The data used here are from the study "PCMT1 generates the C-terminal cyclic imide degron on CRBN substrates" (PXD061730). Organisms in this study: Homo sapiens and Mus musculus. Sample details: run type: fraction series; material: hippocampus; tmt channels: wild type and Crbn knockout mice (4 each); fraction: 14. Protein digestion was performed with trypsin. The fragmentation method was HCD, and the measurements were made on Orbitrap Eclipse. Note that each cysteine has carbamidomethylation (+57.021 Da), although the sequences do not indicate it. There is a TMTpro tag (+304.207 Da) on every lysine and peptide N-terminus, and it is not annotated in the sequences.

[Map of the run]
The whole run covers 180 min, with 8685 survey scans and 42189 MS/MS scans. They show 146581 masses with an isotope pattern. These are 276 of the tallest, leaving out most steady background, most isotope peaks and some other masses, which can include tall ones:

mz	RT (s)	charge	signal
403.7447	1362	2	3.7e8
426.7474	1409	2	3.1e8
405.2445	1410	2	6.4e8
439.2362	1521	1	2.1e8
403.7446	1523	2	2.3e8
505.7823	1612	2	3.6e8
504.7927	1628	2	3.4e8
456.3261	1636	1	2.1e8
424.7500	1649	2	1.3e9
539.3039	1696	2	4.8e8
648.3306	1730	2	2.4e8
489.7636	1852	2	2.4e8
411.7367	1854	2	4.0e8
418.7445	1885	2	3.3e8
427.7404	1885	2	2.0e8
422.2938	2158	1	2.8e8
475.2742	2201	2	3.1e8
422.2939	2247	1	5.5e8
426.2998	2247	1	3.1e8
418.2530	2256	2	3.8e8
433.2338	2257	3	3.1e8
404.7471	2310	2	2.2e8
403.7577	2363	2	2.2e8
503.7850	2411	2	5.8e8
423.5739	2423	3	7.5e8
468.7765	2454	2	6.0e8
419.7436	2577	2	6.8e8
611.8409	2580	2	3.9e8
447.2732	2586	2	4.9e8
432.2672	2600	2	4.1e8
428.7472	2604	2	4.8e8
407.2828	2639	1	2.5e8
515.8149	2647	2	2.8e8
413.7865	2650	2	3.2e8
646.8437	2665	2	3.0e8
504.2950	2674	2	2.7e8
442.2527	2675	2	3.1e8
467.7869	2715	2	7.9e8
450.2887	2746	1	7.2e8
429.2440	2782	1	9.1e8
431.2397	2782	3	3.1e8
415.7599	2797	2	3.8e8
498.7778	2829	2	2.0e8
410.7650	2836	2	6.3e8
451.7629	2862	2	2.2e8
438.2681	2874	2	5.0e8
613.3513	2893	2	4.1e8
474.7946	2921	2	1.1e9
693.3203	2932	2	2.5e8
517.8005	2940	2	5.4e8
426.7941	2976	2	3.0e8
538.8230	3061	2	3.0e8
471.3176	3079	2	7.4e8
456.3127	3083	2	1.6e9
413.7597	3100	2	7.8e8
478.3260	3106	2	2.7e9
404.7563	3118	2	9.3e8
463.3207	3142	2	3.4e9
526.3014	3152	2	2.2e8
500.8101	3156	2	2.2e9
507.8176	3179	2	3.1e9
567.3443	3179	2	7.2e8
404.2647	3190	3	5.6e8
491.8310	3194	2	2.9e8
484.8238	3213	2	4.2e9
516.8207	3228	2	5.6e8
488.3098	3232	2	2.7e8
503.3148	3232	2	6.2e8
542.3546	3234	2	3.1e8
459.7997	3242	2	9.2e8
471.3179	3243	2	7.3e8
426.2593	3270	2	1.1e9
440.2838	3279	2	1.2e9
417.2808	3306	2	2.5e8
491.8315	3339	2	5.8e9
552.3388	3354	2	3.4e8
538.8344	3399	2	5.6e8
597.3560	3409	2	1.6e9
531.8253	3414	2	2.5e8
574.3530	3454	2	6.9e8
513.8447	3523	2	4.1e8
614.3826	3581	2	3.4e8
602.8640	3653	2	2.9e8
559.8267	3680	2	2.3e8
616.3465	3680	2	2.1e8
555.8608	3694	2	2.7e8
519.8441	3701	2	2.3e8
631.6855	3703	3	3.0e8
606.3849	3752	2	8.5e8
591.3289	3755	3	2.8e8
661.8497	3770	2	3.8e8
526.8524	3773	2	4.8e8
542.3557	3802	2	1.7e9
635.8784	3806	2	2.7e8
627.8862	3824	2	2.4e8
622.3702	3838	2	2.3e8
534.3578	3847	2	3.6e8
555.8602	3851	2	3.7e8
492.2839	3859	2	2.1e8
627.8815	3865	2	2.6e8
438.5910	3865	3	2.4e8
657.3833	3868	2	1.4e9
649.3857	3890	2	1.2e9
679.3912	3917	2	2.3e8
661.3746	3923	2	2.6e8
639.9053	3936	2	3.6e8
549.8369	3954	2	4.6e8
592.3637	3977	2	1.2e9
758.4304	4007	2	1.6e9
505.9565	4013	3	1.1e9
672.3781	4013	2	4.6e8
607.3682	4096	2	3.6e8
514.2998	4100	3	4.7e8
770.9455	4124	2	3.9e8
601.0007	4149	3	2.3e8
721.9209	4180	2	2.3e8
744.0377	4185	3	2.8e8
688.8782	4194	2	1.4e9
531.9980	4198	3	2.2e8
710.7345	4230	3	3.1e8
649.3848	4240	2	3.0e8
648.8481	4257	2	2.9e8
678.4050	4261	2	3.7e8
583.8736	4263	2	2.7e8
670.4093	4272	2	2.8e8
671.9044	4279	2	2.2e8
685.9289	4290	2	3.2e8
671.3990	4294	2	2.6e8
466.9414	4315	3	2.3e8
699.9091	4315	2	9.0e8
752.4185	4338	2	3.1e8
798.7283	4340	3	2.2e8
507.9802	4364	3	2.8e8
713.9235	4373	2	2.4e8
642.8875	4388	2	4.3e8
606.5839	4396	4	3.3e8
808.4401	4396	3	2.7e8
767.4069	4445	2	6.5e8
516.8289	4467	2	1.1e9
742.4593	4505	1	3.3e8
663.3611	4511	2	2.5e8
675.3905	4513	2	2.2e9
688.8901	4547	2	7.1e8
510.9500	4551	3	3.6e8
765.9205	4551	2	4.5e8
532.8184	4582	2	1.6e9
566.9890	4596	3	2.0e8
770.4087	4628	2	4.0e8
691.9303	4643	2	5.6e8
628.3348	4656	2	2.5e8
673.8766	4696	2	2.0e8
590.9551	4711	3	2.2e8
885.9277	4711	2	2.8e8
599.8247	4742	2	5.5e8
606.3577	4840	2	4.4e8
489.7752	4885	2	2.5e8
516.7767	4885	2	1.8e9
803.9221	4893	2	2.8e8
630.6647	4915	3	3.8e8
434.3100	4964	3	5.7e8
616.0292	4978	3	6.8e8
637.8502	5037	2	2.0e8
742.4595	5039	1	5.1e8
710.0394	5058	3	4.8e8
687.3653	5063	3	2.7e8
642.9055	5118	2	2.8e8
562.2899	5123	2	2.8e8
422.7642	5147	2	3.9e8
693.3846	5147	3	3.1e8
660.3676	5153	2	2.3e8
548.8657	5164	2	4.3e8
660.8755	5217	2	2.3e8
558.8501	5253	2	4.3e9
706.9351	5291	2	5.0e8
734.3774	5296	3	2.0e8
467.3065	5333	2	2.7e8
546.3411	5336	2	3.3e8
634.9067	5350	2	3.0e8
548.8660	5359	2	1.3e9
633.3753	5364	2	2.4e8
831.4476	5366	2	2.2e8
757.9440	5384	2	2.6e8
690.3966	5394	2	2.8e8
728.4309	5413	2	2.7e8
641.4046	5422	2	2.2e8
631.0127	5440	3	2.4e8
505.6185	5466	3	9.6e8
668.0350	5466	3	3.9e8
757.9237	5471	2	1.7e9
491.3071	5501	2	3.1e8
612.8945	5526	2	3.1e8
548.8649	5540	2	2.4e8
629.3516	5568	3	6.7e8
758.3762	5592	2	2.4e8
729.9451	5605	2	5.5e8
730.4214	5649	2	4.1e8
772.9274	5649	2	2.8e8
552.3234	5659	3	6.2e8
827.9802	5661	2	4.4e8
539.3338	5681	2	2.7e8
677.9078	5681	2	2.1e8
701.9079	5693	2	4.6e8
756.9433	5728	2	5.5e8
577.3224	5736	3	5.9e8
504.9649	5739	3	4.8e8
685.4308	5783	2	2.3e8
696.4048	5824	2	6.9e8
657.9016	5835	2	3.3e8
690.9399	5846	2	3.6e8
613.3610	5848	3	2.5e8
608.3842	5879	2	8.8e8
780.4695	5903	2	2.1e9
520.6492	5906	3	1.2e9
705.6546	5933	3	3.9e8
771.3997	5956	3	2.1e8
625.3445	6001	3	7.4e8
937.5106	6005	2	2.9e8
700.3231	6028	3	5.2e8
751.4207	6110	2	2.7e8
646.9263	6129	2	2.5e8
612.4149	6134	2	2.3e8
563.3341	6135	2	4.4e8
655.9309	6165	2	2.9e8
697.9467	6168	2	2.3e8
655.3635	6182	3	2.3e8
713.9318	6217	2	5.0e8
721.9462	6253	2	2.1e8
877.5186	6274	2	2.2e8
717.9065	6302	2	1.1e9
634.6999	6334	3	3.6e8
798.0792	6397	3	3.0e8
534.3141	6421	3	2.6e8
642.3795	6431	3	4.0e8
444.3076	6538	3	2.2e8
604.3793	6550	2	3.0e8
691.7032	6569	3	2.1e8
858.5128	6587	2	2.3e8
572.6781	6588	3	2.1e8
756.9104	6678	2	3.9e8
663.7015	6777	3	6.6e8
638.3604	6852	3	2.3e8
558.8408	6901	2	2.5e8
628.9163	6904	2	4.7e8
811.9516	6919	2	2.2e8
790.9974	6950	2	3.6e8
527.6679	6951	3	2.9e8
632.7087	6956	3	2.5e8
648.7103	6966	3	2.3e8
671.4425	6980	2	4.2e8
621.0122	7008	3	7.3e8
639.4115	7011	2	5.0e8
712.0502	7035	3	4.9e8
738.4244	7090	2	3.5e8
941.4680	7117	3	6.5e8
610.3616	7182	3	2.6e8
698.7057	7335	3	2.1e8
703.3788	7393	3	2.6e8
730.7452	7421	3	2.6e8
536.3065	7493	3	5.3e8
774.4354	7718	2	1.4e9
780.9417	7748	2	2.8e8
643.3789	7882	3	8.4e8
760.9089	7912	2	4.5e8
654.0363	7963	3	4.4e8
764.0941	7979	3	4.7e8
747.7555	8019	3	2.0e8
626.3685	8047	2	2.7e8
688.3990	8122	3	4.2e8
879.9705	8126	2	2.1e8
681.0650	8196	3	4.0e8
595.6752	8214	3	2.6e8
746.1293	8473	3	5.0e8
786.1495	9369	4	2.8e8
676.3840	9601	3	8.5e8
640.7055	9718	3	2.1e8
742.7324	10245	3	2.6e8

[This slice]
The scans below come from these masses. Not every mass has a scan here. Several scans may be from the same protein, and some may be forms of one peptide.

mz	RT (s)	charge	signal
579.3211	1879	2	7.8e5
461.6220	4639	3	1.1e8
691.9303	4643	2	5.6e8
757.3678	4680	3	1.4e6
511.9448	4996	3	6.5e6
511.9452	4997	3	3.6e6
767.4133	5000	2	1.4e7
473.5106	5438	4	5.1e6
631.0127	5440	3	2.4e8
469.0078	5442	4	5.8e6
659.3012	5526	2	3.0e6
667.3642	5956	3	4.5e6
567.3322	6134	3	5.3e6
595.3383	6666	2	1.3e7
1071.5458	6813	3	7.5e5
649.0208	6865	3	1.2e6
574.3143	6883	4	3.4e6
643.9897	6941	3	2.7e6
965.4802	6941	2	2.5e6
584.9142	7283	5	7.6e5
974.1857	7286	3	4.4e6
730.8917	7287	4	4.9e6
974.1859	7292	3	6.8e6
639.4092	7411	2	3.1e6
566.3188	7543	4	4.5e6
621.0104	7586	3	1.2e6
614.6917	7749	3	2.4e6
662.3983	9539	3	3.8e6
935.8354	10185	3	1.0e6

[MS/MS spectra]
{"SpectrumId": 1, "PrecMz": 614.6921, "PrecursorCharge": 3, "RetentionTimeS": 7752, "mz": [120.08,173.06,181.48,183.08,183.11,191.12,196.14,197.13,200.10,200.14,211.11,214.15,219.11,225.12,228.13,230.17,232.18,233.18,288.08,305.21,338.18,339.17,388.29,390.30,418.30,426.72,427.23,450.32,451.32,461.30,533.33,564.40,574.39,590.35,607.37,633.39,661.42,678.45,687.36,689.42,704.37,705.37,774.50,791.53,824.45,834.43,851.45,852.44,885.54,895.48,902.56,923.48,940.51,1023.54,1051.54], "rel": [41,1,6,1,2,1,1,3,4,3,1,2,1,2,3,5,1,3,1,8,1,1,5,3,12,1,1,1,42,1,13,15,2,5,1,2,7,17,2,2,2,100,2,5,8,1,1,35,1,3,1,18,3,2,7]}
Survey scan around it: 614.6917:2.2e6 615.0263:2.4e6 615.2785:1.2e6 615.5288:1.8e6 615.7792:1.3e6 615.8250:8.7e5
Annotated peaks:
ion	m/z
y1 +K	451.32
y2 +L	564.40
y3 +N	678.45
y4 +L	791.53
b1 +L	418.30
b2 +N(deam)	533.33
b3 +G	590.35
b4 +D	705.37
b5 +F	852.44
b6 +A	923.48
b7 +Q	1051.54
y3-NH3	661.42
y4-NH3	774.50
y5-NH3	902.56
y10-NH3^2	704.37
b4-H2O	687.36
b5-H2O	834.43
a1	390.30
a5	824.45
a6	895.48
a7	1023.54
int. N(deam)G	173.06
int. FA-CO	191.12
int. AQ	200.10
int. LN-CO	200.14
int. FA	219.11
int. LN	228.13
int. N(deam)GD	288.08
int. AQLN	427.23
immonium F	120.08
intact tag	305.21
Peptide call: LN(deam)GDFAQLNLK
Reliability: secure
Protein: Cadherin-2 (Cdh2, P15116)

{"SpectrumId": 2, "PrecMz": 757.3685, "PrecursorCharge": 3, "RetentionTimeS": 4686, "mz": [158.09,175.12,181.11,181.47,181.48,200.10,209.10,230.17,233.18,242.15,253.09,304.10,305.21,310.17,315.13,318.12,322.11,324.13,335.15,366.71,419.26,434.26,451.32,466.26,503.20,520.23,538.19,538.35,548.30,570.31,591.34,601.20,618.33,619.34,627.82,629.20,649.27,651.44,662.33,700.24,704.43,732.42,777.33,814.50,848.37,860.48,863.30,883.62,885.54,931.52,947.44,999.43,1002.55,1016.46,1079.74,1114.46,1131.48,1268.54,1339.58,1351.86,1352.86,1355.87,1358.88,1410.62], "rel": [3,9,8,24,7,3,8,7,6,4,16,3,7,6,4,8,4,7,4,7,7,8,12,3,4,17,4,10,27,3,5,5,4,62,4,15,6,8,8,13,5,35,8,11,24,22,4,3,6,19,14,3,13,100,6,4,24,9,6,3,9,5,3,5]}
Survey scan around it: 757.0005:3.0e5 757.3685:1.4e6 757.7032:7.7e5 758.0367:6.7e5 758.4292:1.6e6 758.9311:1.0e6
Annotated peaks:
ion	m/z
y1 +R	175.12
y2 +C	335.15
y4 +GQ	520.23
y5 +E	649.27
y6 +Q	777.33
y7 +A	848.37
y8 +V	947.44
y9 +S(-h2o)	1016.46
y10 +D	1131.48
y11 +H	1268.54
y12 +A	1339.58
y13 +A	1410.62
b1 +N	419.26
b2 +E	548.30
b3 +A	619.34
b4 +I	732.42
b5 +Q	860.48
b6 +A	931.52
b7 +A	1002.55
b8^2 +H	570.31
b9^2 +D	627.82
b10^2 +S(-h2o)	662.33
y1-NH3	158.09
y2-NH3	318.12
y4-NH3	503.20
y9-NH3	999.43
y10-NH3	1114.46
a3	591.34
a4	704.43
int. AH-CO	181.11
int. QA	200.10
int. AH	209.10
int. IQ	242.15
int. HD	253.09
int. HDS(-h2o)-H2O	304.10
int. QEG	315.13
int. HDS(-h2o)	322.11
int. AHD	324.13
intact tag	305.21
Peptide call: NEAIQAAHDS(-h2o)VAQEGQCR
Reliability: probable
Protein: Ubiquitin carboxyl-terminal hydrolase isozyme L1 (Uchl1, Q9R0P9)

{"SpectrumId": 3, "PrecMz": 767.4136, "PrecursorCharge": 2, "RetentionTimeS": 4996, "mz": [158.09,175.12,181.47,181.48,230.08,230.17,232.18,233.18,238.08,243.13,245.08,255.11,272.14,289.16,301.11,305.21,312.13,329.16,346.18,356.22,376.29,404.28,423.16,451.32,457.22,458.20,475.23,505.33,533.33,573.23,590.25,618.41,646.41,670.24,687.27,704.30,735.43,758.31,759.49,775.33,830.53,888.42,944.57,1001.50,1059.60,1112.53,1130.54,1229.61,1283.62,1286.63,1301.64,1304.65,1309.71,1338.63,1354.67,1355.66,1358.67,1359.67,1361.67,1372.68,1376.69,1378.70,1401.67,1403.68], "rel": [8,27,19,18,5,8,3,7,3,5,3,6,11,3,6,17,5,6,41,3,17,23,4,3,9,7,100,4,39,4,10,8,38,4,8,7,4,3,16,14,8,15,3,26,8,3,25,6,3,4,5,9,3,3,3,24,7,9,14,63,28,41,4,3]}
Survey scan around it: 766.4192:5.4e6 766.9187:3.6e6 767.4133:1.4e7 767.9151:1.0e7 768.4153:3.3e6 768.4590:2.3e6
Annotated peaks:
ion	m/z
y1 +R	175.12
y2 +N	289.16
y3 +G	346.18
y4 +Q(deam)	475.23
y5 +D	590.25
y6 +N	704.30
y7 +A	775.33
y8 +I	888.42
y9 +I	1001.50
y10 +E	1130.54
b1 +V	404.28
b2 +E	533.33
b3 +I	646.41
b4 +I	759.49
b5 +A	830.53
b6 +N	944.57
b7 +D	1059.60
y1-NH3	158.09
y2-NH3	272.14
y3-NH3	329.16
y4-H2O	457.22
y4-NH3	458.20
y5-NH3	573.23
y6-NH3	687.27
y7-NH3	758.31
y10-H2O	1112.53
a1	376.29
a2	505.33
a3	618.41
int. ND	230.08
int. EI	243.13
int. DQ(deam)	245.08
int. AND	301.11
int. EII	356.22
intact tag	305.21
Peptide call: VEIIANDQ(deam)GNR
Reliability: probable
Runners-up: VEILANDQ(deam)GNR (outside chance)
Leucine and isoleucine cannot be told apart here.
Protein: Heat shock cognate 71 kDa protein (Hspa8, P63017) (or a close relative)

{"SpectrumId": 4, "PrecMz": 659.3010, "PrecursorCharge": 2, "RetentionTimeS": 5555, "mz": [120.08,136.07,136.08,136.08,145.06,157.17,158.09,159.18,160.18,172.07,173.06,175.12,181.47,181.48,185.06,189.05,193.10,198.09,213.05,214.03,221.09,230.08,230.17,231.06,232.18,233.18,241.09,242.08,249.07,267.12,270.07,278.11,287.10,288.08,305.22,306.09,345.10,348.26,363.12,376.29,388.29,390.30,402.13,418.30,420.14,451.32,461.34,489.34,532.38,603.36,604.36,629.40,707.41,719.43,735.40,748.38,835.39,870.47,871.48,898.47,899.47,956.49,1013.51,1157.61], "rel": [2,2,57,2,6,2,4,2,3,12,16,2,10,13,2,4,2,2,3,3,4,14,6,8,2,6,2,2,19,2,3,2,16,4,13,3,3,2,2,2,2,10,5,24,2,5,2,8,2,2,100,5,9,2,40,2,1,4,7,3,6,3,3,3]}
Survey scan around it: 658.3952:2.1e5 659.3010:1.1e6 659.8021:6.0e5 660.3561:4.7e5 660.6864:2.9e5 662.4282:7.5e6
Annotated peaks:
ion	m/z
y2 +DD	249.07
y3 +G	306.09
y4 +G	363.12
y5 +G	420.14
b1 +L	418.30
b2 +A	489.34
b3 +D	604.36
b4 +M	735.40
b5 +Y	898.47
y2-H2O	231.06
y3-H2O	288.08
y4-H2O	345.10
y5-H2O	402.13
a1	390.30
a2	461.34
a4	707.41
a5	870.47
int. GD-CO	145.06
int. GGG	172.07
int. GD	173.06
int. YG-CO	193.10
int. YG	221.09
int. GGD	230.08
int. YGG	278.11
int. GGGD	287.10
immonium Y	136.08
intact tag	305.22
Peptide call: LADMYGGGDD
Reliability: secure
Protein: Cadherin-2 (Cdh2, P15116)

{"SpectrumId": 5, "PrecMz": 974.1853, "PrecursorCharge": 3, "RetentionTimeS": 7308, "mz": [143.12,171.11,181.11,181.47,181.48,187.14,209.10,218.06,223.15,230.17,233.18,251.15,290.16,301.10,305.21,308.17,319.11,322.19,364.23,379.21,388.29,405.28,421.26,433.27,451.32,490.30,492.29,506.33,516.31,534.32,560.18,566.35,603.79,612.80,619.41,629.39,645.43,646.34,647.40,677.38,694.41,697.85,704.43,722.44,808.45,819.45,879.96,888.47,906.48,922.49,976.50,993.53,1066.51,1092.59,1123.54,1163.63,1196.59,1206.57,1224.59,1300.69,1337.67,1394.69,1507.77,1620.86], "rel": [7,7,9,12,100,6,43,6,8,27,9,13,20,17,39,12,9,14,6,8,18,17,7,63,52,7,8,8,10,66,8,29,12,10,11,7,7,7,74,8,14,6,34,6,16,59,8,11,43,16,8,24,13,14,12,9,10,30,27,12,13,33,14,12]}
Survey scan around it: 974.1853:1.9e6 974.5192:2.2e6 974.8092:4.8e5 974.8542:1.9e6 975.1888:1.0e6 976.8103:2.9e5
Annotated peaks:
ion	m/z
y1 +K	451.32
y2 +D	566.35
y3 +Q	694.41
y4 +N	808.45
y5 +N	922.49
y6 +A	993.53
y7 +V	1092.59
y8 +A	1163.63
y9 +H	1300.69
b1 +Q	433.27
b2 +T	534.32
b3 +I	647.40
b4 +G	704.43
b5 +N(deam)	819.45
b6 +S	906.48
b7 +C	1066.51
b8 +G	1123.54
b9 +T	1224.59
b10 +I	1337.67
b11 +G	1394.69
b12 +L	1507.77
b13 +I	1620.86
y3-NH3	677.38
y6-NH3	976.50
b2-H2O	516.31
b3-H2O	629.39
b6-H2O	888.47
b9-H2O	1206.57
a1	405.28
a2	506.33
a3	619.41
a9	1196.59
int. IG-CO	143.12
int. IG	171.11
int. HA-CO	181.11
int. HA	209.10
int. CG	218.06
int. IH-CO	223.15
int. IH	251.15
int. CGT-H2O	301.10
int. HAV	308.17
int. CGT	319.11
int. IHA	322.19
int. LIH	364.23
int. HAVA	379.21
int. GLIH	421.26
intact tag	305.21
Peptide call: QTIGN(deam)SCGTIGLIHAVANNQDK
Reliability: secure
Protein: Ubiquitin carboxyl-terminal hydrolase isozyme L1 (Uchl1, Q9R0P9)

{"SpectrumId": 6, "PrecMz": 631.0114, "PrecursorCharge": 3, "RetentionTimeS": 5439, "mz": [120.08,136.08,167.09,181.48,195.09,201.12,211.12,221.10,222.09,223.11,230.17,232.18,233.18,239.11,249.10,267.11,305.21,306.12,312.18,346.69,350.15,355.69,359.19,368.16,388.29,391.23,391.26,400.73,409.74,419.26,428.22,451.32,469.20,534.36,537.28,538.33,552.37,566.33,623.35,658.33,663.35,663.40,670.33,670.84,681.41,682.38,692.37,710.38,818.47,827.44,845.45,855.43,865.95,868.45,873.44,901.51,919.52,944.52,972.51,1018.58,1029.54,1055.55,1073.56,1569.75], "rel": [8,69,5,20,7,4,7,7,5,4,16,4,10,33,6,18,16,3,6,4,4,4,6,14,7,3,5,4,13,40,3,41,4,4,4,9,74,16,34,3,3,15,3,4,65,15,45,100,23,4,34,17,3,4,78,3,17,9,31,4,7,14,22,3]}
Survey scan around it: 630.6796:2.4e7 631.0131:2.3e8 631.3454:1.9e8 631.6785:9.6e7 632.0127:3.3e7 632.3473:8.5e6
Annotated peaks:
ion	m/z
y1 +K	451.32
y2 +T	552.37
y3 +E	681.41
y4 +H	818.47
y4^2	409.74
y5 +T	919.52
y6 +V	1018.58
y9^2 +GSY	663.35
b1 +N	419.26
b2 +F	566.33
b3 +G	623.35
b4 +S	710.38
b5 +Y	873.44
b6 +V	972.51
b7 +T	1073.56
b9^2 +HE	670.33
y2-H2O	534.36
y3-H2O	663.40
y4-H2O^2	400.73
y5-H2O	901.51
b4-H2O	692.37
b5-H2O	855.43
b7-H2O	1055.55
a1	391.26
a2	538.33
a4	682.38
a5	845.45
a6	944.52
int. VT	201.12
int. TH-CO	211.12
int. TH-H2O	221.10
int. TH	239.11
int. HE-H2O	249.10
int. HE	267.11
int. THE-H2O	350.15
int. THE	368.16
int. THET	469.20
immonium F	120.08
immonium Y	136.08
intact tag	305.21
b9^2 13C	670.84
Peptide call: NFGSYVTHETK
Reliability: secure
Protein: Dynein light chain 1, cytoplasmic (Dynll1, P63168) (or a close relative)

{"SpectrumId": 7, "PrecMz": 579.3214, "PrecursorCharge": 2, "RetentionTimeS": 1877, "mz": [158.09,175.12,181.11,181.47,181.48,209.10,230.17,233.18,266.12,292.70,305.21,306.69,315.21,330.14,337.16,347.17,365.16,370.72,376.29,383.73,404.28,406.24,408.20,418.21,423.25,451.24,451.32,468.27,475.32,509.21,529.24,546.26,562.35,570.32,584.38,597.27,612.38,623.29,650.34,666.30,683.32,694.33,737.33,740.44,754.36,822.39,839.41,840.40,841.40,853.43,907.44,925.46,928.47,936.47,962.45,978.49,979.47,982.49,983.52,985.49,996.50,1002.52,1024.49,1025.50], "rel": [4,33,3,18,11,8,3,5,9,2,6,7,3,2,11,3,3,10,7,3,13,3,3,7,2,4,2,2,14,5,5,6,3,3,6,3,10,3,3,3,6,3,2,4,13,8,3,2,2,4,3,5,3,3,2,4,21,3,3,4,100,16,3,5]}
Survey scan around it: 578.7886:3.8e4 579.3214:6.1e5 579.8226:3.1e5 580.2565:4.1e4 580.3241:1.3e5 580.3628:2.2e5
Annotated peaks:
ion	m/z
y1 +R	175.12
y3 +GD	347.17
y4 +A	418.21
y5 +Q	546.26
y6 +H	683.32
y7 +A	754.36
b1 +V	404.28
b2 +A	475.32
b3 +H	612.38
b4 +Q	740.44
b4^2	370.72
b5^2 +A	406.24
b7 +GD	983.52
y1-NH3	158.09
y3-NH3	330.14
y5-NH3	529.24
y6-NH3	666.30
y7-NH3	737.33
a1	376.29
a3	584.38
p-H2O^2	570.32
int. AHQ	337.16
int. AHQA	408.20
intact tag	305.21
Peptide call: VAHQAGDR
Reliability: secure
Protein: Major vault protein (Mvp, Q9EQK5)

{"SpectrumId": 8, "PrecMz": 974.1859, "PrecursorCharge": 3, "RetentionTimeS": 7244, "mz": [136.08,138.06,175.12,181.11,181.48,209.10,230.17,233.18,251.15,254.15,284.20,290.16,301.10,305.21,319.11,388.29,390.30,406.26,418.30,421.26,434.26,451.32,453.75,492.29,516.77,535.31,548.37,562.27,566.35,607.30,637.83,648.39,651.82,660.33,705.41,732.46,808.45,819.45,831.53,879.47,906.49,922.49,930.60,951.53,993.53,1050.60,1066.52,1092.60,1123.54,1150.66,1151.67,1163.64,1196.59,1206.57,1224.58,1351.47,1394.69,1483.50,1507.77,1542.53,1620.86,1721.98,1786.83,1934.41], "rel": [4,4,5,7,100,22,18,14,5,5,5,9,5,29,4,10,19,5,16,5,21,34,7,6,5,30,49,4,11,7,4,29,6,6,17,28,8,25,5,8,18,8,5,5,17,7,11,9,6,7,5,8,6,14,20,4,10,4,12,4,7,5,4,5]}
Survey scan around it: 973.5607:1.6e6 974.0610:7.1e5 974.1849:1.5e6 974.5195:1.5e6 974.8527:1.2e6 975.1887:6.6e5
The same precursor as scan 5. A modification may sit on another residue here, which would move the fragments between the two sites. The peaks in common include that scan's b13, y1, y2, y4, y5, y6, y7 and y8.
Annotated peaks:
ion	m/z
y1 +K	451.32
y2 +D	566.35
y4 +NQ	808.45
y5 +N	922.49
y6 +A	993.53
y7 +V	1092.60
y8 +A	1163.64
b1 +Q(deam)	434.26
b2 +T	535.31
b3 +I	648.39
b4 +G	705.41
b5 +N	819.45
b6 +S	906.49
b7 +C	1066.52
b8 +G	1123.54
b9 +T	1224.58
b11 +IG	1394.69
b12 +L	1507.77
b13 +I	1620.86
b14^2 +H	879.47
b9-H2O	1206.57
a1	406.26
a9	1196.59
int. HA-CO	181.11
int. HA	209.10
int. IH	251.15
int. IGL	284.20
int. CGT-H2O	301.10
int. CGT	319.11
int. GLIH	421.26
intact tag	305.21
Peptide call: Q(deam)TIGNSCGTIGLIHAVANNQDK
Reliability: secure
Protein: Ubiquitin carboxyl-terminal hydrolase isozyme L1 (Uchl1, Q9R0P9)

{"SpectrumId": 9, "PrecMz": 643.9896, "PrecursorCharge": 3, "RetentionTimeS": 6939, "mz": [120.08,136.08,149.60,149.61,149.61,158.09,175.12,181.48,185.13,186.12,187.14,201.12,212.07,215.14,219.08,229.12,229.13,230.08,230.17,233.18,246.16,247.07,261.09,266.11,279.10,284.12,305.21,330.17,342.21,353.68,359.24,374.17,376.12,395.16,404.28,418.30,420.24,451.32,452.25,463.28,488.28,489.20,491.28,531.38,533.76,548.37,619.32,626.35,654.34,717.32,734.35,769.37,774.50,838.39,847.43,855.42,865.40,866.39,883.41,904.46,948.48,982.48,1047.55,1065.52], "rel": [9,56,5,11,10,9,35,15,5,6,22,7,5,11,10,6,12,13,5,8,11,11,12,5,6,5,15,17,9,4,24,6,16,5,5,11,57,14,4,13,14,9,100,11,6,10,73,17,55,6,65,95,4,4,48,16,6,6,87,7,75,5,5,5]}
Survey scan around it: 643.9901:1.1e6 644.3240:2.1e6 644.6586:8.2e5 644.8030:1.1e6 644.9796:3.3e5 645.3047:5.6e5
Annotated peaks:
ion	m/z
y1 +R	175.12
y2 +A	246.16
y3 +L	359.24
y4 +E	488.28
y5 +M	619.32
y6 +D	734.35
y7 +L	847.43
y8 +T	948.48
y9 +V	1047.55
b1 +D	420.24
b2 +A	491.28
b3 +Y	654.34
b4 +D	769.37
b5 +N	883.41
b6 +V	982.48
y1-NH3	158.09
y2-NH3	229.13
y3-NH3	342.21
y6-NH3	717.32
b5-H2O	865.40
b5-NH3	866.39
b7-H2O	1065.52
a2	463.28
a3	626.35
a5	855.42
int. LA	185.13
int. TL-CO	187.14
int. VT	201.12
int. TL	215.14
int. DM-CO	219.08
int. LD	229.12
int. DN	230.08
int. DM	247.07
int. ME	261.09
int. YD	279.10
int. TLD	330.17
int. MEL	374.17
int. DME	376.12
int. LDME	489.20
immonium Y	136.08
intact tag	305.21
Peptide call: DAYDNVTLDMELAR
Reliability: secure
Protein: Proline dehydrogenase 1, mitochondrial (Prodh, Q9WU79)

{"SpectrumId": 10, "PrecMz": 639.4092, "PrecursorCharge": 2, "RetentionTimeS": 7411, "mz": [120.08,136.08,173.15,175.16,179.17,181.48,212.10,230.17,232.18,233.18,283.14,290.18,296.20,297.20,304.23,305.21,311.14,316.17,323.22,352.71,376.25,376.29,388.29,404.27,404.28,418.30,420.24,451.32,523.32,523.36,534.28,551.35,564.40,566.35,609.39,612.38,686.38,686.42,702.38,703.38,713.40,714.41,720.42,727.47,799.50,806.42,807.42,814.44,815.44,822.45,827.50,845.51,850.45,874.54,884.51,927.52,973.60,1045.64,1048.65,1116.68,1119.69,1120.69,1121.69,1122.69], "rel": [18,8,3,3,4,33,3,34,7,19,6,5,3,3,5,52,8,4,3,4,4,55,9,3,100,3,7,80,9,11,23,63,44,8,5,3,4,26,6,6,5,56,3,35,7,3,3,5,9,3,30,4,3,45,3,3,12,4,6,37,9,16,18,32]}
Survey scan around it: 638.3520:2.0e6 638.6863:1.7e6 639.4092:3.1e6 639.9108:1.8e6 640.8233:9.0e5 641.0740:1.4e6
Annotated peaks: nothing assigned
Peptide call: unidentified

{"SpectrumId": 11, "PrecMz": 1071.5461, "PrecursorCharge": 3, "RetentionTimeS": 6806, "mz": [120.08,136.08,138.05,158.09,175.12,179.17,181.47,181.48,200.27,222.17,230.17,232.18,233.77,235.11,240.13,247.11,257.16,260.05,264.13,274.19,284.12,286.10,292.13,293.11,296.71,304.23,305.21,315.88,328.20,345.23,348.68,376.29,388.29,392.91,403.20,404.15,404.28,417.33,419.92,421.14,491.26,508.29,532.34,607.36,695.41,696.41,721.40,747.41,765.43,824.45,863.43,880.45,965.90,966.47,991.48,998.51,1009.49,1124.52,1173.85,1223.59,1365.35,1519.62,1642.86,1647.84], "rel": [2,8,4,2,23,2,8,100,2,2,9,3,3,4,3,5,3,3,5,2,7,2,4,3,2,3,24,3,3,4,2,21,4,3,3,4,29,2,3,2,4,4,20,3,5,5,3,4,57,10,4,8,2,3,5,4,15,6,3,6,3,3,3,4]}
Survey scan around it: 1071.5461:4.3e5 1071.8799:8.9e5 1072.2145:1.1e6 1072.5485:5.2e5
Annotated peaks:
ion	m/z
y1 +R	175.12
y2 +V	274.19
y3 +A	345.23
y4 +Y	508.29
y5 +V	607.36
y7 +GT	765.43
y8 +D	880.45
y9 +E	1009.49
y10 +D	1124.52
y11 +V	1223.59
b1 +V	404.28
b2 +Q	532.34
b3 +Y	695.41
b4 +E	824.45
b6 +SS	998.51
y1-NH3	158.09
y2-NH3	257.16
y3-NH3	328.20
y4-NH3	491.26
y7-H2O	747.41
y8-NH3	863.43
y9-H2O	991.48
a1	376.29
int. YA	235.11
int. QY-CO	264.13
int. PAD	284.12
int. QY	292.13
int. YE	293.11
immonium F	120.08
immonium Y	136.08
intact tag	305.21
Peptide call: VQYESSEPADFKVDEDGTVYAVR
Reliability: secure
Protein: Cadherin-2 (Cdh2, P15116)

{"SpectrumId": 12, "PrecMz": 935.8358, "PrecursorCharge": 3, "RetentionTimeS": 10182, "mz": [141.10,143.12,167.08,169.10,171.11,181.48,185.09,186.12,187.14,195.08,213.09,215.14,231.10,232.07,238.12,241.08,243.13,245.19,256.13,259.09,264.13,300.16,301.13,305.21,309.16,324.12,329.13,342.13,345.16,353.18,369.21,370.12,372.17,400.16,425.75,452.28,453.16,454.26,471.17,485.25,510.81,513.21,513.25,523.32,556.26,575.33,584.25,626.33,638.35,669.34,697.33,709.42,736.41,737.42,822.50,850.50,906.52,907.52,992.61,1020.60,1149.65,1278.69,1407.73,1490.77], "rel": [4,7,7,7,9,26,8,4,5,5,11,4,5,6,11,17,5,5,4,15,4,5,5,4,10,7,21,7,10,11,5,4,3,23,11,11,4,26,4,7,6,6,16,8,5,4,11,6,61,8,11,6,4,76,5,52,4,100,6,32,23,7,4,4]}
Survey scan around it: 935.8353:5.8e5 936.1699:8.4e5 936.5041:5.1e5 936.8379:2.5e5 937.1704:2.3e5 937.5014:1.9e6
Annotated peaks:
ion	m/z
y2 +LL	245.19
b1 +F	452.28
b2 +A	523.32
b3 +D	638.35
b4 +V	737.42
b5 +L	850.50
b6 +G	907.52
b7 +L	1020.60
b8 +E	1149.65
b9 +E	1278.69
b10 +E	1407.73
b11-H2O	1490.77
a4	709.42
a5	822.50
a7	992.61
int. PA-CO	141.10
int. LG-CO	143.12
int. PS-H2O	167.08
int. PA	169.10
int. LG	171.11
int. PS	185.09
int. TL-CO	187.14
int. ET-H2O	213.09
int. TL	215.14
int. ET	231.10
int. AC	232.07
int. SPA-H2O	238.12
int. EE-H2O	241.08
int. LE	243.13
int. SPA	256.13
int. EE	259.09
int. GLE	300.16
int. PAC	329.13
int. CAL	345.16
int. PSPA	353.18
int. PACA	400.16
int. PSPAC	513.21
int. PACAL	513.25
int. PSPACA	584.25
int. PACALL	626.33
intact tag	305.21
Peptide call: FADVLGLEEETLGSVPSPACALLL
Reliability: probable
Protein: Ubiquitin carboxyl-terminal hydrolase isozyme L1 (Uchl1, Q9R0P9)

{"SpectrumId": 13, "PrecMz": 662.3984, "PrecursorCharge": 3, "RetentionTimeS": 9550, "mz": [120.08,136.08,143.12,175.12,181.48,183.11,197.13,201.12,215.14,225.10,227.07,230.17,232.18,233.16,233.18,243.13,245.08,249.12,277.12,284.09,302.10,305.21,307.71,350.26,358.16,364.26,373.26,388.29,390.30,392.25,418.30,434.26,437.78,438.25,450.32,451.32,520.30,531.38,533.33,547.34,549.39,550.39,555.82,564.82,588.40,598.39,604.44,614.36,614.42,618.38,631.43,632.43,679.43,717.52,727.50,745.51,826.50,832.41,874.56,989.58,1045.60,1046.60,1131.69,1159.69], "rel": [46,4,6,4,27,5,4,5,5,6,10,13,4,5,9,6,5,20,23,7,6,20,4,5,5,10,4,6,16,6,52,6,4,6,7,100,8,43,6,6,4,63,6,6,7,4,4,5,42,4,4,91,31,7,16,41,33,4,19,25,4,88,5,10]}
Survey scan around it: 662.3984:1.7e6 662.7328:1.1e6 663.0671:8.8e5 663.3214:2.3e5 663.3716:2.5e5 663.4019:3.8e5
Annotated peaks:
ion	m/z
y1 +K	451.32
y2 +V	550.39
y3 +E	679.43
y4 +F	826.50
b1 +I	418.30
b2 +L	531.38
b3 +T	632.43
b4 +I	745.51
b5 +E	874.56
b6 +D	989.58
b7 +G	1046.60
b8 +I	1159.69
b3-H2O	614.42
b4-H2O	727.50
a1	390.30
a3	604.44
a4	717.52
a8	1131.69
int. LT-H2O	197.13
int. LT	215.14
int. ED-H2O	227.07
int. IE	243.13
int. ED	245.08
int. FE-CO	249.12
int. FE	277.12
int. EDG-H2O	284.09
int. EDG	302.10
int. IED	358.16
immonium F	120.08
intact tag	305.21
Peptide call: ILTIEDGIFEVK
Reliability: secure
Protein: Heat shock cognate 71 kDa protein (Hspa8, P63017) (or a close relative)

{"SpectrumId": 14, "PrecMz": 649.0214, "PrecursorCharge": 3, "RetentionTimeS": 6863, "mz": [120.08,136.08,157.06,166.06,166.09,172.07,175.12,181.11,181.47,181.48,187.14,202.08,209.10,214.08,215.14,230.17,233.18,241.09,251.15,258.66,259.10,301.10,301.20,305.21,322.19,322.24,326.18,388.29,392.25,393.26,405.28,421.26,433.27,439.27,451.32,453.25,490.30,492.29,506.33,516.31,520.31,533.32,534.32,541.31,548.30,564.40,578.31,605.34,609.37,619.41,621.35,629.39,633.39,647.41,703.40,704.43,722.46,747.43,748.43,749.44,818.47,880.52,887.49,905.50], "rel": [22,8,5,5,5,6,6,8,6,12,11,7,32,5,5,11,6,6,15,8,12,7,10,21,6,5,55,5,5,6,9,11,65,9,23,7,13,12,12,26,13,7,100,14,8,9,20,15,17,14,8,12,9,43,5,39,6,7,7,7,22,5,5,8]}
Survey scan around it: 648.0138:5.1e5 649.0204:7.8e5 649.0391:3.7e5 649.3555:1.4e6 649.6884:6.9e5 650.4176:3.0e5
Against scan 5, this peptide measures about 975.49 Da lighter. Shared peaks include scan 5's b1, b2, b3 and b4.
Annotated peaks:
ion	m/z
y3 +HAV	326.18
y4 +I	439.27
y6 +GL	609.37
y7 +I	722.46
y9 +GT	880.52
b1 +Q	433.27
b2 +T	534.32
b3 +I	647.41
b4 +G	704.43
b5 +N	818.47
b6 +S	905.50
y4-H2O	421.26
b2-H2O	516.31
b3-H2O	629.39
b6-H2O	887.49
a1	405.28
a2	506.33
a3	619.41
int. GN	172.07
int. HA-CO	181.11
int. TI-CO	187.14
int. NS	202.08
int. HA	209.10
int. TI	215.14
int. GNS-H2O	241.09
int. IH	251.15
int. GNS	259.10
int. IHA	322.19
intact tag	305.21
Peptide call: QTIGNSCGTIGLIHAV
Reliability: secure
Protein: Ubiquitin carboxyl-terminal hydrolase isozyme L1 (Uchl1, Q9R0P9)

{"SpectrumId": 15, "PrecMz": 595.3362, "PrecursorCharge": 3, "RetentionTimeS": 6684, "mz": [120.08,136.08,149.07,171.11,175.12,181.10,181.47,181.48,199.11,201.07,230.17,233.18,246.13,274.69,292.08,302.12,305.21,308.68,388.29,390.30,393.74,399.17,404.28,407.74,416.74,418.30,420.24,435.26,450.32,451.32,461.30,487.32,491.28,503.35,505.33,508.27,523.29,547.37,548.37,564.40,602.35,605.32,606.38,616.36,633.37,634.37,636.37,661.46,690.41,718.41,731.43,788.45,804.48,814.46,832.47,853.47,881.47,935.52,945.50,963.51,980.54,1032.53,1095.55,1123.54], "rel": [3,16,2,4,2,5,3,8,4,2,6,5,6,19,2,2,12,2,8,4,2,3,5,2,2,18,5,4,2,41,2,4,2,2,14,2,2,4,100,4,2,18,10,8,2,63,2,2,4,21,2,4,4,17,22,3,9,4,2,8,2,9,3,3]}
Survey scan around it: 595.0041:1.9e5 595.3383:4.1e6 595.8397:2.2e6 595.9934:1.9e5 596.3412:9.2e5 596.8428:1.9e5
Annotated peaks:
ion	m/z
y1 +K	451.32
y2 +P	548.37
y2^2	274.69
y3 +I	661.46
b1 +L	418.30
b2 +S	505.33
b3 +E	634.37
b4 +P	731.43
b5 +T	832.47
b6 +M	963.51
b7 +C	1123.54
b2-H2O	487.32
b3-H2O	616.36
b5-H2O	814.46
b6-H2O	945.50
a1	390.30
a3	606.38
a5	804.48
a6	935.52
a7	1095.55
int. PT-CO	171.11
int. PT-H2O	181.10
int. PT	199.11
int. MC	292.08
intact tag	305.21
Peptide call: LSEPTMCIPK
Reliability: secure
Protein: Serine/threonine-protein kinase PAK 5 (Pak5, Q8C015)

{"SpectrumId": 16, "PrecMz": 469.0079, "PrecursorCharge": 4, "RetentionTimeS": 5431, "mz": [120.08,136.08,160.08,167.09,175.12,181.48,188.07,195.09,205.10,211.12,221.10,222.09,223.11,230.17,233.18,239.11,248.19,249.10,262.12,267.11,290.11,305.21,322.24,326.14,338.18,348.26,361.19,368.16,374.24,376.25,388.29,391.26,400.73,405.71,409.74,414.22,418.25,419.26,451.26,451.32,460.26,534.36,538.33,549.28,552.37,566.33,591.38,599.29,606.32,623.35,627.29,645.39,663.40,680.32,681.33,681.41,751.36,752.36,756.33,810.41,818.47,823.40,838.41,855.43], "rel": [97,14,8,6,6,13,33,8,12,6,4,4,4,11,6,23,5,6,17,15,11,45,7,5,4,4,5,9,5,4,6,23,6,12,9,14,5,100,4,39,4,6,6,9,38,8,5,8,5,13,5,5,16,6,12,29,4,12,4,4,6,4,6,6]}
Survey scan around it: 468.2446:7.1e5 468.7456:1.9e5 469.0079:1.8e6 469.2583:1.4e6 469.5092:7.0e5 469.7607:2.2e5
Against scan 6, the neutral mass is about 18.01 Da lighter. Shared peaks include that scan's b1, b2, b3, y1, y2, y3, y4 and y4^2. Moved by the same mass: scan 6's b5 to 855.43.
Annotated peaks:
ion	m/z
y1 +K	451.32
y2 +T	552.37
y3 +E	681.41
y4 +H	818.47
y4^2	409.74
y5^2 +T	460.26
b1 +N	419.26
b2 +F	566.33
b3 +G	623.35
b5 +S(-h2o)Y	855.43
y2-H2O	534.36
y3-H2O	663.40
y4-H2O^2	400.73
y5-H2O^2	451.26
b3-NH3	606.32
b5-NH3	838.41
a1	391.26
a2	538.33
int. FG	205.10
int. TH-CO	211.12
int. TH-H2O	221.10
int. TH	239.11
int. HE-H2O	249.10
int. HE	267.11
int. GS(-h2o)Y	290.11
int. VTH	338.18
int. THE	368.16
immonium F	120.08
immonium Y	136.08
intact tag	305.21
Peptide call: NFGS(-h2o)YVTHETK
Reliability: favoured
Runners-up: NFGSYVT(-h2o)HETK (outside chance)
Localization is not certain.
Protein: Dynein light chain 1, cytoplasmic (Dynll1, P63168) (or a close relative)

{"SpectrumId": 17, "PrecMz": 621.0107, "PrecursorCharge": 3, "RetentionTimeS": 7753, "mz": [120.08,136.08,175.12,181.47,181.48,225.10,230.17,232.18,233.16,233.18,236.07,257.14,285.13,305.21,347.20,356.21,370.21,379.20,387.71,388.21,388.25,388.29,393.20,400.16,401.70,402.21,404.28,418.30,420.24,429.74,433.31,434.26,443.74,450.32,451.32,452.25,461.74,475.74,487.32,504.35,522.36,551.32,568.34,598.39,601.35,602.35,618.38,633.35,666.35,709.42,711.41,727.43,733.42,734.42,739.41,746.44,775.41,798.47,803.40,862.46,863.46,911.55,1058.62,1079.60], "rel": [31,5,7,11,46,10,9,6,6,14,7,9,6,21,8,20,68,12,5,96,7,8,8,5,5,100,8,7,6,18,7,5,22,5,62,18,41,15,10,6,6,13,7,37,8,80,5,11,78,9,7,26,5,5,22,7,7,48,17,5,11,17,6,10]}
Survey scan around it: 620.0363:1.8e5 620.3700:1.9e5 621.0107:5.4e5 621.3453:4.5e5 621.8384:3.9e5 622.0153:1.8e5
Annotated peaks:
ion	m/z
y1 +K	451.32
y2 +F	598.39
y3 +E	727.43
y4 +A	798.47
y5 +I	911.55
y6 +F	1058.62
b1 +M(ox)	452.25
b2 +V	551.32
b3 +N(deam)	666.35
b4 +H	803.40
b4^2	402.21
b5^2 +F	475.74
y1-H2O	433.31
y3-H2O	709.42
b2-CH4SO	487.32
b3-CH4SO	602.35
b4-CH4SO	739.41
b4-H2O^2	393.20
a4	775.41
int. HF-CO	257.14
int. HF	285.13
int. N(deam)HF	400.16
immonium F	120.08
intact tag	305.21
Peptide call: M(ox)VN(deam)HFIAEFK
Reliability: secure
Protein: Heat shock cognate 71 kDa protein (Hspa8, P63017)

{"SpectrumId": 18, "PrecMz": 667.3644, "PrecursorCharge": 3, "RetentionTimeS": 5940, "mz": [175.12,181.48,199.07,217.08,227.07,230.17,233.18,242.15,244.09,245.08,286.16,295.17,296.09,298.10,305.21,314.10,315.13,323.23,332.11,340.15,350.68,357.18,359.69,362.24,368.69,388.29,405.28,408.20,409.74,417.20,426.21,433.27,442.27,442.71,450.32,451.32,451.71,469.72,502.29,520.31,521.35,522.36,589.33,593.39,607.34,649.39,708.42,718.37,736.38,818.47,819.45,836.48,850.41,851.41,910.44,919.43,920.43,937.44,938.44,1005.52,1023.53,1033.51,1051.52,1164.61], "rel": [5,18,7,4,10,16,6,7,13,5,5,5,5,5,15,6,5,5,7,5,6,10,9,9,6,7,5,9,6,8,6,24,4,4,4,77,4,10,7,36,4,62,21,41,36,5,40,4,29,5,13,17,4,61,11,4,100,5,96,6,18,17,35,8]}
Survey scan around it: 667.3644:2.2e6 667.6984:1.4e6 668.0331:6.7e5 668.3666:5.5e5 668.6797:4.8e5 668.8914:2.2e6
Annotated peaks:
ion	m/z
y1 +K	451.32
y2 +A	522.36
y3 +A	593.39
y4 +D	708.42
y5 +Q	836.48
b1 +G	362.24
b2 +A	433.27
b3 +S	520.31
b4 +S	607.34
b5 +E	736.38
b6 +D	851.41
b7 +S	938.44
b8 +L	1051.52
b9 +L	1164.61
y5-H2O	818.47
y5-NH3	819.45
y5-H2O^2	409.74
b3-H2O	502.29
b4-H2O	589.33
b5-H2O	718.37
b7-H2O	920.43
b8-H2O	1033.51
a2	405.28
a7	910.44
a8	1023.53
int. SE-H2O	199.07
int. SE	217.08
int. ED-H2O	227.07
int. LQ	242.15
int. QD	244.09
int. ED	245.08
int. SED-H2O	314.10
int. QDA	315.13
int. SED	332.11
int. LQD	357.18
intact tag	305.21
Peptide call: GASSEDSLLQDAAK
Reliability: secure
Protein: Ubiquitin carboxyl-terminal hydrolase isozyme L1 (Uchl1, Q9R0P9)

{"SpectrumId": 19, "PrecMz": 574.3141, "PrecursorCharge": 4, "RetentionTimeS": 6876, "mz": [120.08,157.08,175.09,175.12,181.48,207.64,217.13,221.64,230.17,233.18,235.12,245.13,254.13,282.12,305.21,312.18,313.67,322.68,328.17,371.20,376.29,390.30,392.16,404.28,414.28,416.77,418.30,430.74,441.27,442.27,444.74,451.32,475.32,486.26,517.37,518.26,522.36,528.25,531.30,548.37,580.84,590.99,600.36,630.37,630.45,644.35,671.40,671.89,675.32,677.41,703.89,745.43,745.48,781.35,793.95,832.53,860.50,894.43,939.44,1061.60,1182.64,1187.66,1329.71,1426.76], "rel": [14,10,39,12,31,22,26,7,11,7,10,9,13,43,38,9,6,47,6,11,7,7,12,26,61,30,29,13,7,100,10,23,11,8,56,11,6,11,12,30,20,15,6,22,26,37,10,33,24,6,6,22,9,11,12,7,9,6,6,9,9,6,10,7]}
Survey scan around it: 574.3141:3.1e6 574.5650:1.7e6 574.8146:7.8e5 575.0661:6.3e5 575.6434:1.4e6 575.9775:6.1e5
Annotated peaks:
ion	m/z
y1 +K	451.32
y2 +P	548.37
y5 +AGR	832.53
y5^2	416.77
y7 +ND	1061.60
y7^2	531.30
y8^2 +V	580.84
y9^2 +V	630.37
y10^2 +M(ox)	703.89
b1 +H	442.27
b1^2	221.64
b2 +W(ox)	644.35
b2^2	322.68
b3^2 +P	371.20
b4^2 +F	444.74
b5^2 +M(ox)	518.26
y10-CH4SO^2	671.89
b2-H2O^2	313.67
a1	414.28
int. PFM(ox)	392.16
immonium F	120.08
intact tag	305.21
Peptide call: HW(ox)PFM(ox)VVNDAGRPK
Reliability: probable
Protein: Heat shock cognate 71 kDa protein (Hspa8, P63017)

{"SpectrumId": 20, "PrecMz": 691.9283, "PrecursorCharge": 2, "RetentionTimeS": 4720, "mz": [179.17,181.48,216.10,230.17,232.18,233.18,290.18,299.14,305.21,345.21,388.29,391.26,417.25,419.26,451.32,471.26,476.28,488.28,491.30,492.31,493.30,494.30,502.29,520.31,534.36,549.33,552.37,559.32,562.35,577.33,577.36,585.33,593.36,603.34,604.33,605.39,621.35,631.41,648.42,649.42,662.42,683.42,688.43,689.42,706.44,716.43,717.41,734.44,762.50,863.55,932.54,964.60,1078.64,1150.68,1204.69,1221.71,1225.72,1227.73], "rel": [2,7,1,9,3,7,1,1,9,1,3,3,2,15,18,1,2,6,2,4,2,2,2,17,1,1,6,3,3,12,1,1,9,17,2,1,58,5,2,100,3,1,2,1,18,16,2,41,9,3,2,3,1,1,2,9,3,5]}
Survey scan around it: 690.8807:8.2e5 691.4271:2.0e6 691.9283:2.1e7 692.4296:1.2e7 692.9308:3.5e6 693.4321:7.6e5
Annotated peaks:
ion	m/z
y1 +K	451.32
y2 +T	552.37
y3 +P	649.42
y4 +I	762.50
y5 +T	863.55
y6 +T	964.60
b1 +N	419.26
b2 +T	520.31
b3 +T	621.35
b4 +I	734.44
b6 +PT	932.54
y2-H2O	534.36
y3-H2O	631.41
b2-H2O	502.29
b3-H2O	603.34
b3-NH3	604.33
b4-H2O	716.43
b4-NH3	717.41
a1	391.26
a2	492.31
a3	593.36
a4	706.44
p-NH3^2	683.42
intact tag	305.21
Peptide call: NTTIPTK
Reliability: secure
Protein: Heat shock cognate 71 kDa protein (Hspa8, P63017) (or a close relative)

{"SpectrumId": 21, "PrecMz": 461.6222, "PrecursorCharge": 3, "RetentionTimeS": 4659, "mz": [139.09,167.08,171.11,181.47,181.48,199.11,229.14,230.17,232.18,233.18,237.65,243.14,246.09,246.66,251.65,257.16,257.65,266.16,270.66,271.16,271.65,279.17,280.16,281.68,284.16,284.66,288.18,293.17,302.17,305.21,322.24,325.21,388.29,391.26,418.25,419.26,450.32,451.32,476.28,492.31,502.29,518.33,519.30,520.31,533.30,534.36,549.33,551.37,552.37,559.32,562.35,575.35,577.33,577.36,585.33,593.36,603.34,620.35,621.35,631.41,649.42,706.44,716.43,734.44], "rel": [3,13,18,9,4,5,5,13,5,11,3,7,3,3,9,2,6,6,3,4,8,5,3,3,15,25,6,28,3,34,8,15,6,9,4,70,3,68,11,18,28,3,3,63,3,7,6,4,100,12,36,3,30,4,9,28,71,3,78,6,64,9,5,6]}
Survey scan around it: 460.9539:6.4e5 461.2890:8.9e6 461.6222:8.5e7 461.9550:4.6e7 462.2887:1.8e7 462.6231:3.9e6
Same neutral mass as scan 20, at another charge. Recurring here: scan 20's b1, b2, b3, b4, y1, y2 and y3.
Annotated peaks:
ion	m/z
y1 +K	451.32
y2 +T	552.37
y3 +P	649.42
y3^2	325.21
b1 +N	419.26
b2 +T	520.31
b3 +T	621.35
b4 +I	734.44
y2-H2O	534.36
y3-H2O	631.41
b2-H2O	502.29
b3-H2O	603.34
b4-H2O	716.43
a1	391.26
a2	492.31
a3	593.36
a4	706.44
int. PT-CO	171.11
int. PT	199.11
intact tag	305.21
Peptide call: NTTIPTK
Reliability: secure
Protein: Heat shock cognate 71 kDa protein (Hspa8, P63017) (or a close relative)

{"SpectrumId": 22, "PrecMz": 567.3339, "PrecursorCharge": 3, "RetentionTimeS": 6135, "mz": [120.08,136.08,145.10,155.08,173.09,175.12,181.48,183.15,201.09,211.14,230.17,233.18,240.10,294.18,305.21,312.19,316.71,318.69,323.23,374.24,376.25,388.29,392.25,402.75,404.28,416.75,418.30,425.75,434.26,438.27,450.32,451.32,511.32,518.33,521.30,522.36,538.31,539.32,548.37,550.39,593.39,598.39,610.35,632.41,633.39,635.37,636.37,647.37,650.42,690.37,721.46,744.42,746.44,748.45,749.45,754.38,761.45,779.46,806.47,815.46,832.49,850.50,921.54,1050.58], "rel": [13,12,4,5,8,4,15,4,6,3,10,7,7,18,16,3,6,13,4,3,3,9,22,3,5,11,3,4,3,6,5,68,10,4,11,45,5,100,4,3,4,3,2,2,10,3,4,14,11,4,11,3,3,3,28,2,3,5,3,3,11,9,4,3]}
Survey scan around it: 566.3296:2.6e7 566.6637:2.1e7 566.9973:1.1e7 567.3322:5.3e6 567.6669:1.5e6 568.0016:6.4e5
Annotated peaks:
ion	m/z
y1 +K	451.32
y2 +A	522.36
y3 +Q	650.42
y4 +E	779.46
y5^2 +A	425.75
b1 +S	392.25
b2 +F	539.32
b3 +P	636.37
b4 +L	749.45
b5 +T	850.50
b6 +A	921.54
b7 +E	1050.58
y3-H2O	632.41
y3-NH3	633.39
y4-H2O	761.45
y5-H2O^2	416.75
b2-H2O	521.30
b5-H2O	832.49
a2	511.32
a4	721.46
int. TA-CO	145.10
int. TA-H2O	155.08
int. TA	173.09
int. PL-CO	183.15
int. AE	201.09
int. PL	211.14
int. PLT-H2O	294.18
int. PLT	312.19
immonium F	120.08
intact tag	305.21
Peptide call: SFPLTAEQAK
Reliability: secure
Protein: Cadherin-2 (Cdh2, P15116)

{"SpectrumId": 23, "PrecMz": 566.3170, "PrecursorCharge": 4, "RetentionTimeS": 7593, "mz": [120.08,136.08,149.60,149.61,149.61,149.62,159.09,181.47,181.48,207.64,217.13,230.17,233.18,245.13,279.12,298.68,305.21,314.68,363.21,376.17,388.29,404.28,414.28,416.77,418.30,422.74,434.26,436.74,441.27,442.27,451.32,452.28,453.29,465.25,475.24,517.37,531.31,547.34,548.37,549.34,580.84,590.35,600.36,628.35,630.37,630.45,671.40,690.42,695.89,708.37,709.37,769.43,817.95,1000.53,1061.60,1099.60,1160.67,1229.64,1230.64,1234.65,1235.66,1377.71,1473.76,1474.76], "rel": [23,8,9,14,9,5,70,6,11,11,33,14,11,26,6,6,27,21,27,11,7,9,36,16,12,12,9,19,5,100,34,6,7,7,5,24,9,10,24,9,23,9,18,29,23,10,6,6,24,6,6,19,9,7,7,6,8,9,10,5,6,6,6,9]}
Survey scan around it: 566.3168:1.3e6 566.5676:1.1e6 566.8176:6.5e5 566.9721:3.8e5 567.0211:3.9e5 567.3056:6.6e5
Compared with scan 19, this peptide measures about 31.99 Da lighter. The peaks in common include that scan's b1, y1, y2, y5^2, y7, y7^2, y8^2 and y9^2.
Annotated peaks:
ion	m/z
y1 +K	451.32
y2 +P	548.37
y5^2 +AGR	416.77
y7 +ND	1061.60
y7^2	531.31
y8 +V	1160.67
y8^2	580.84
y9^2 +V	630.37
y10^2 +M	695.89
y11^2 +F	769.43
y12^2 +P	817.95
b1 +H	442.27
b2 +W	628.35
b2^2	314.68
b3^2 +P	363.21
b4^2 +F	436.74
a1	414.28
a2	600.36
int. PF-CO	217.13
int. PF	245.13
int. FM	279.12
int. PFM	376.17
int. PFMV	475.24
immonium F	120.08
immonium W	159.09
intact tag	305.21
Peptide call: HWPFMVVNDAGRPK
Reliability: secure
Protein: Heat shock cognate 71 kDa protein (Hspa8, P63017)

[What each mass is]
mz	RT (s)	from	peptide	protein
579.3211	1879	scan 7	VAHQAGDR	Mvp
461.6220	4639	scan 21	NTTIPTK	Hspa8 (or a close relative)
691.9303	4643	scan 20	NTTIPTK	Hspa8 (or a close relative)
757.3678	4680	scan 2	NEAIQAAHDS(-h2o)VAQEGQCR	Uchl1
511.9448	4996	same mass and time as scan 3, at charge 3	VEIIANDQ(deam)GNR	Hspa8 (or a close relative)
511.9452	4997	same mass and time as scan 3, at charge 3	VEIIANDQ(deam)GNR	Hspa8 (or a close relative)
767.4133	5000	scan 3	VEIIANDQ(deam)GNR	Hspa8 (or a close relative)
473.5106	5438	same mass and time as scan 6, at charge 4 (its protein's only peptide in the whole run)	NFGSYVTHETK	Dynll1 (or a close relative) (rests on one peptide)
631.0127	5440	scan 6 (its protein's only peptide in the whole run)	NFGSYVTHETK	Dynll1 (or a close relative) (rests on one peptide)
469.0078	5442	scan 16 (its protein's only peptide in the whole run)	NFGS(-h2o)YVTHETK (site uncertain)	Dynll1 (or a close relative) (rests on one peptide)
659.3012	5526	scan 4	LADMYGGGDD	Cdh2
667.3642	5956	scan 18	GASSEDSLLQDAAK	Uchl1
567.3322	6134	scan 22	SFPLTAEQAK	Cdh2
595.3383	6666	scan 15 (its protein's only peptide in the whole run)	LSEPTMCIPK	Pak5 (rests on one peptide)
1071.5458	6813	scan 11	VQYESSEPADFKVDEDGTVYAVR	Cdh2
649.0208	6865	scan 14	QTIGNSCGTIGLIHAV	Uchl1
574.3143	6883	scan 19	HW(ox)PFM(ox)VVNDAGRPK	Hspa8
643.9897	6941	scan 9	DAYDNVTLDMELAR	Prodh
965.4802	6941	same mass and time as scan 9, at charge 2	DAYDNVTLDMELAR	Prodh
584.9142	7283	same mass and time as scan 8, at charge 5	Q(deam)TIGNSCGTIGLIHAVANNQDK	Uchl1
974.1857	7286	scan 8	Q(deam)TIGNSCGTIGLIHAVANNQDK	Uchl1
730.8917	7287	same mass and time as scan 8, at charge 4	Q(deam)TIGNSCGTIGLIHAVANNQDK	Uchl1
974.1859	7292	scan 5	QTIGN(deam)SCGTIGLIHAVANNQDK	Uchl1
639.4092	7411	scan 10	unknown	-
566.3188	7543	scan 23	HWPFMVVNDAGRPK	Hspa8
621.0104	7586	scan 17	M(ox)VN(deam)HFIAEFK	Hspa8
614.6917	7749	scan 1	LN(deam)GDFAQLNLK	Cdh2
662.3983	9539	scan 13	ILTIEDGIFEVK	Hspa8 (or a close relative)
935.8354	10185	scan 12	FADVLGLEEETLGSVPSPACALLL	Uchl1

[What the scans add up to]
- Scans 1, 4, 11 and 22: 4 peptides of Cadherin-2 (Cdh2, P15116). These scans cover residues 69-101, 657-667 and 897-906 of its 906 residues.
- Scans 2, 5, 8, 12, 14 and 18: 5 peptides of Ubiquitin carboxyl-terminal hydrolase isozyme L1 (Uchl1, Q9R0P9). These scans cover residues 28-51, 84-105, 136-153 and 186-199 of its 223 residues.
- Scans 3, 13, 17, 19, 20, 21 and 23: 5 peptides of Heat shock cognate 71 kDa protein (Hspa8, P63017). These scans cover residues 26-36, 89-102, 209-220, 237-246 and 417-423 of its 646 residues. 3 of the peptides could also come from a close relative.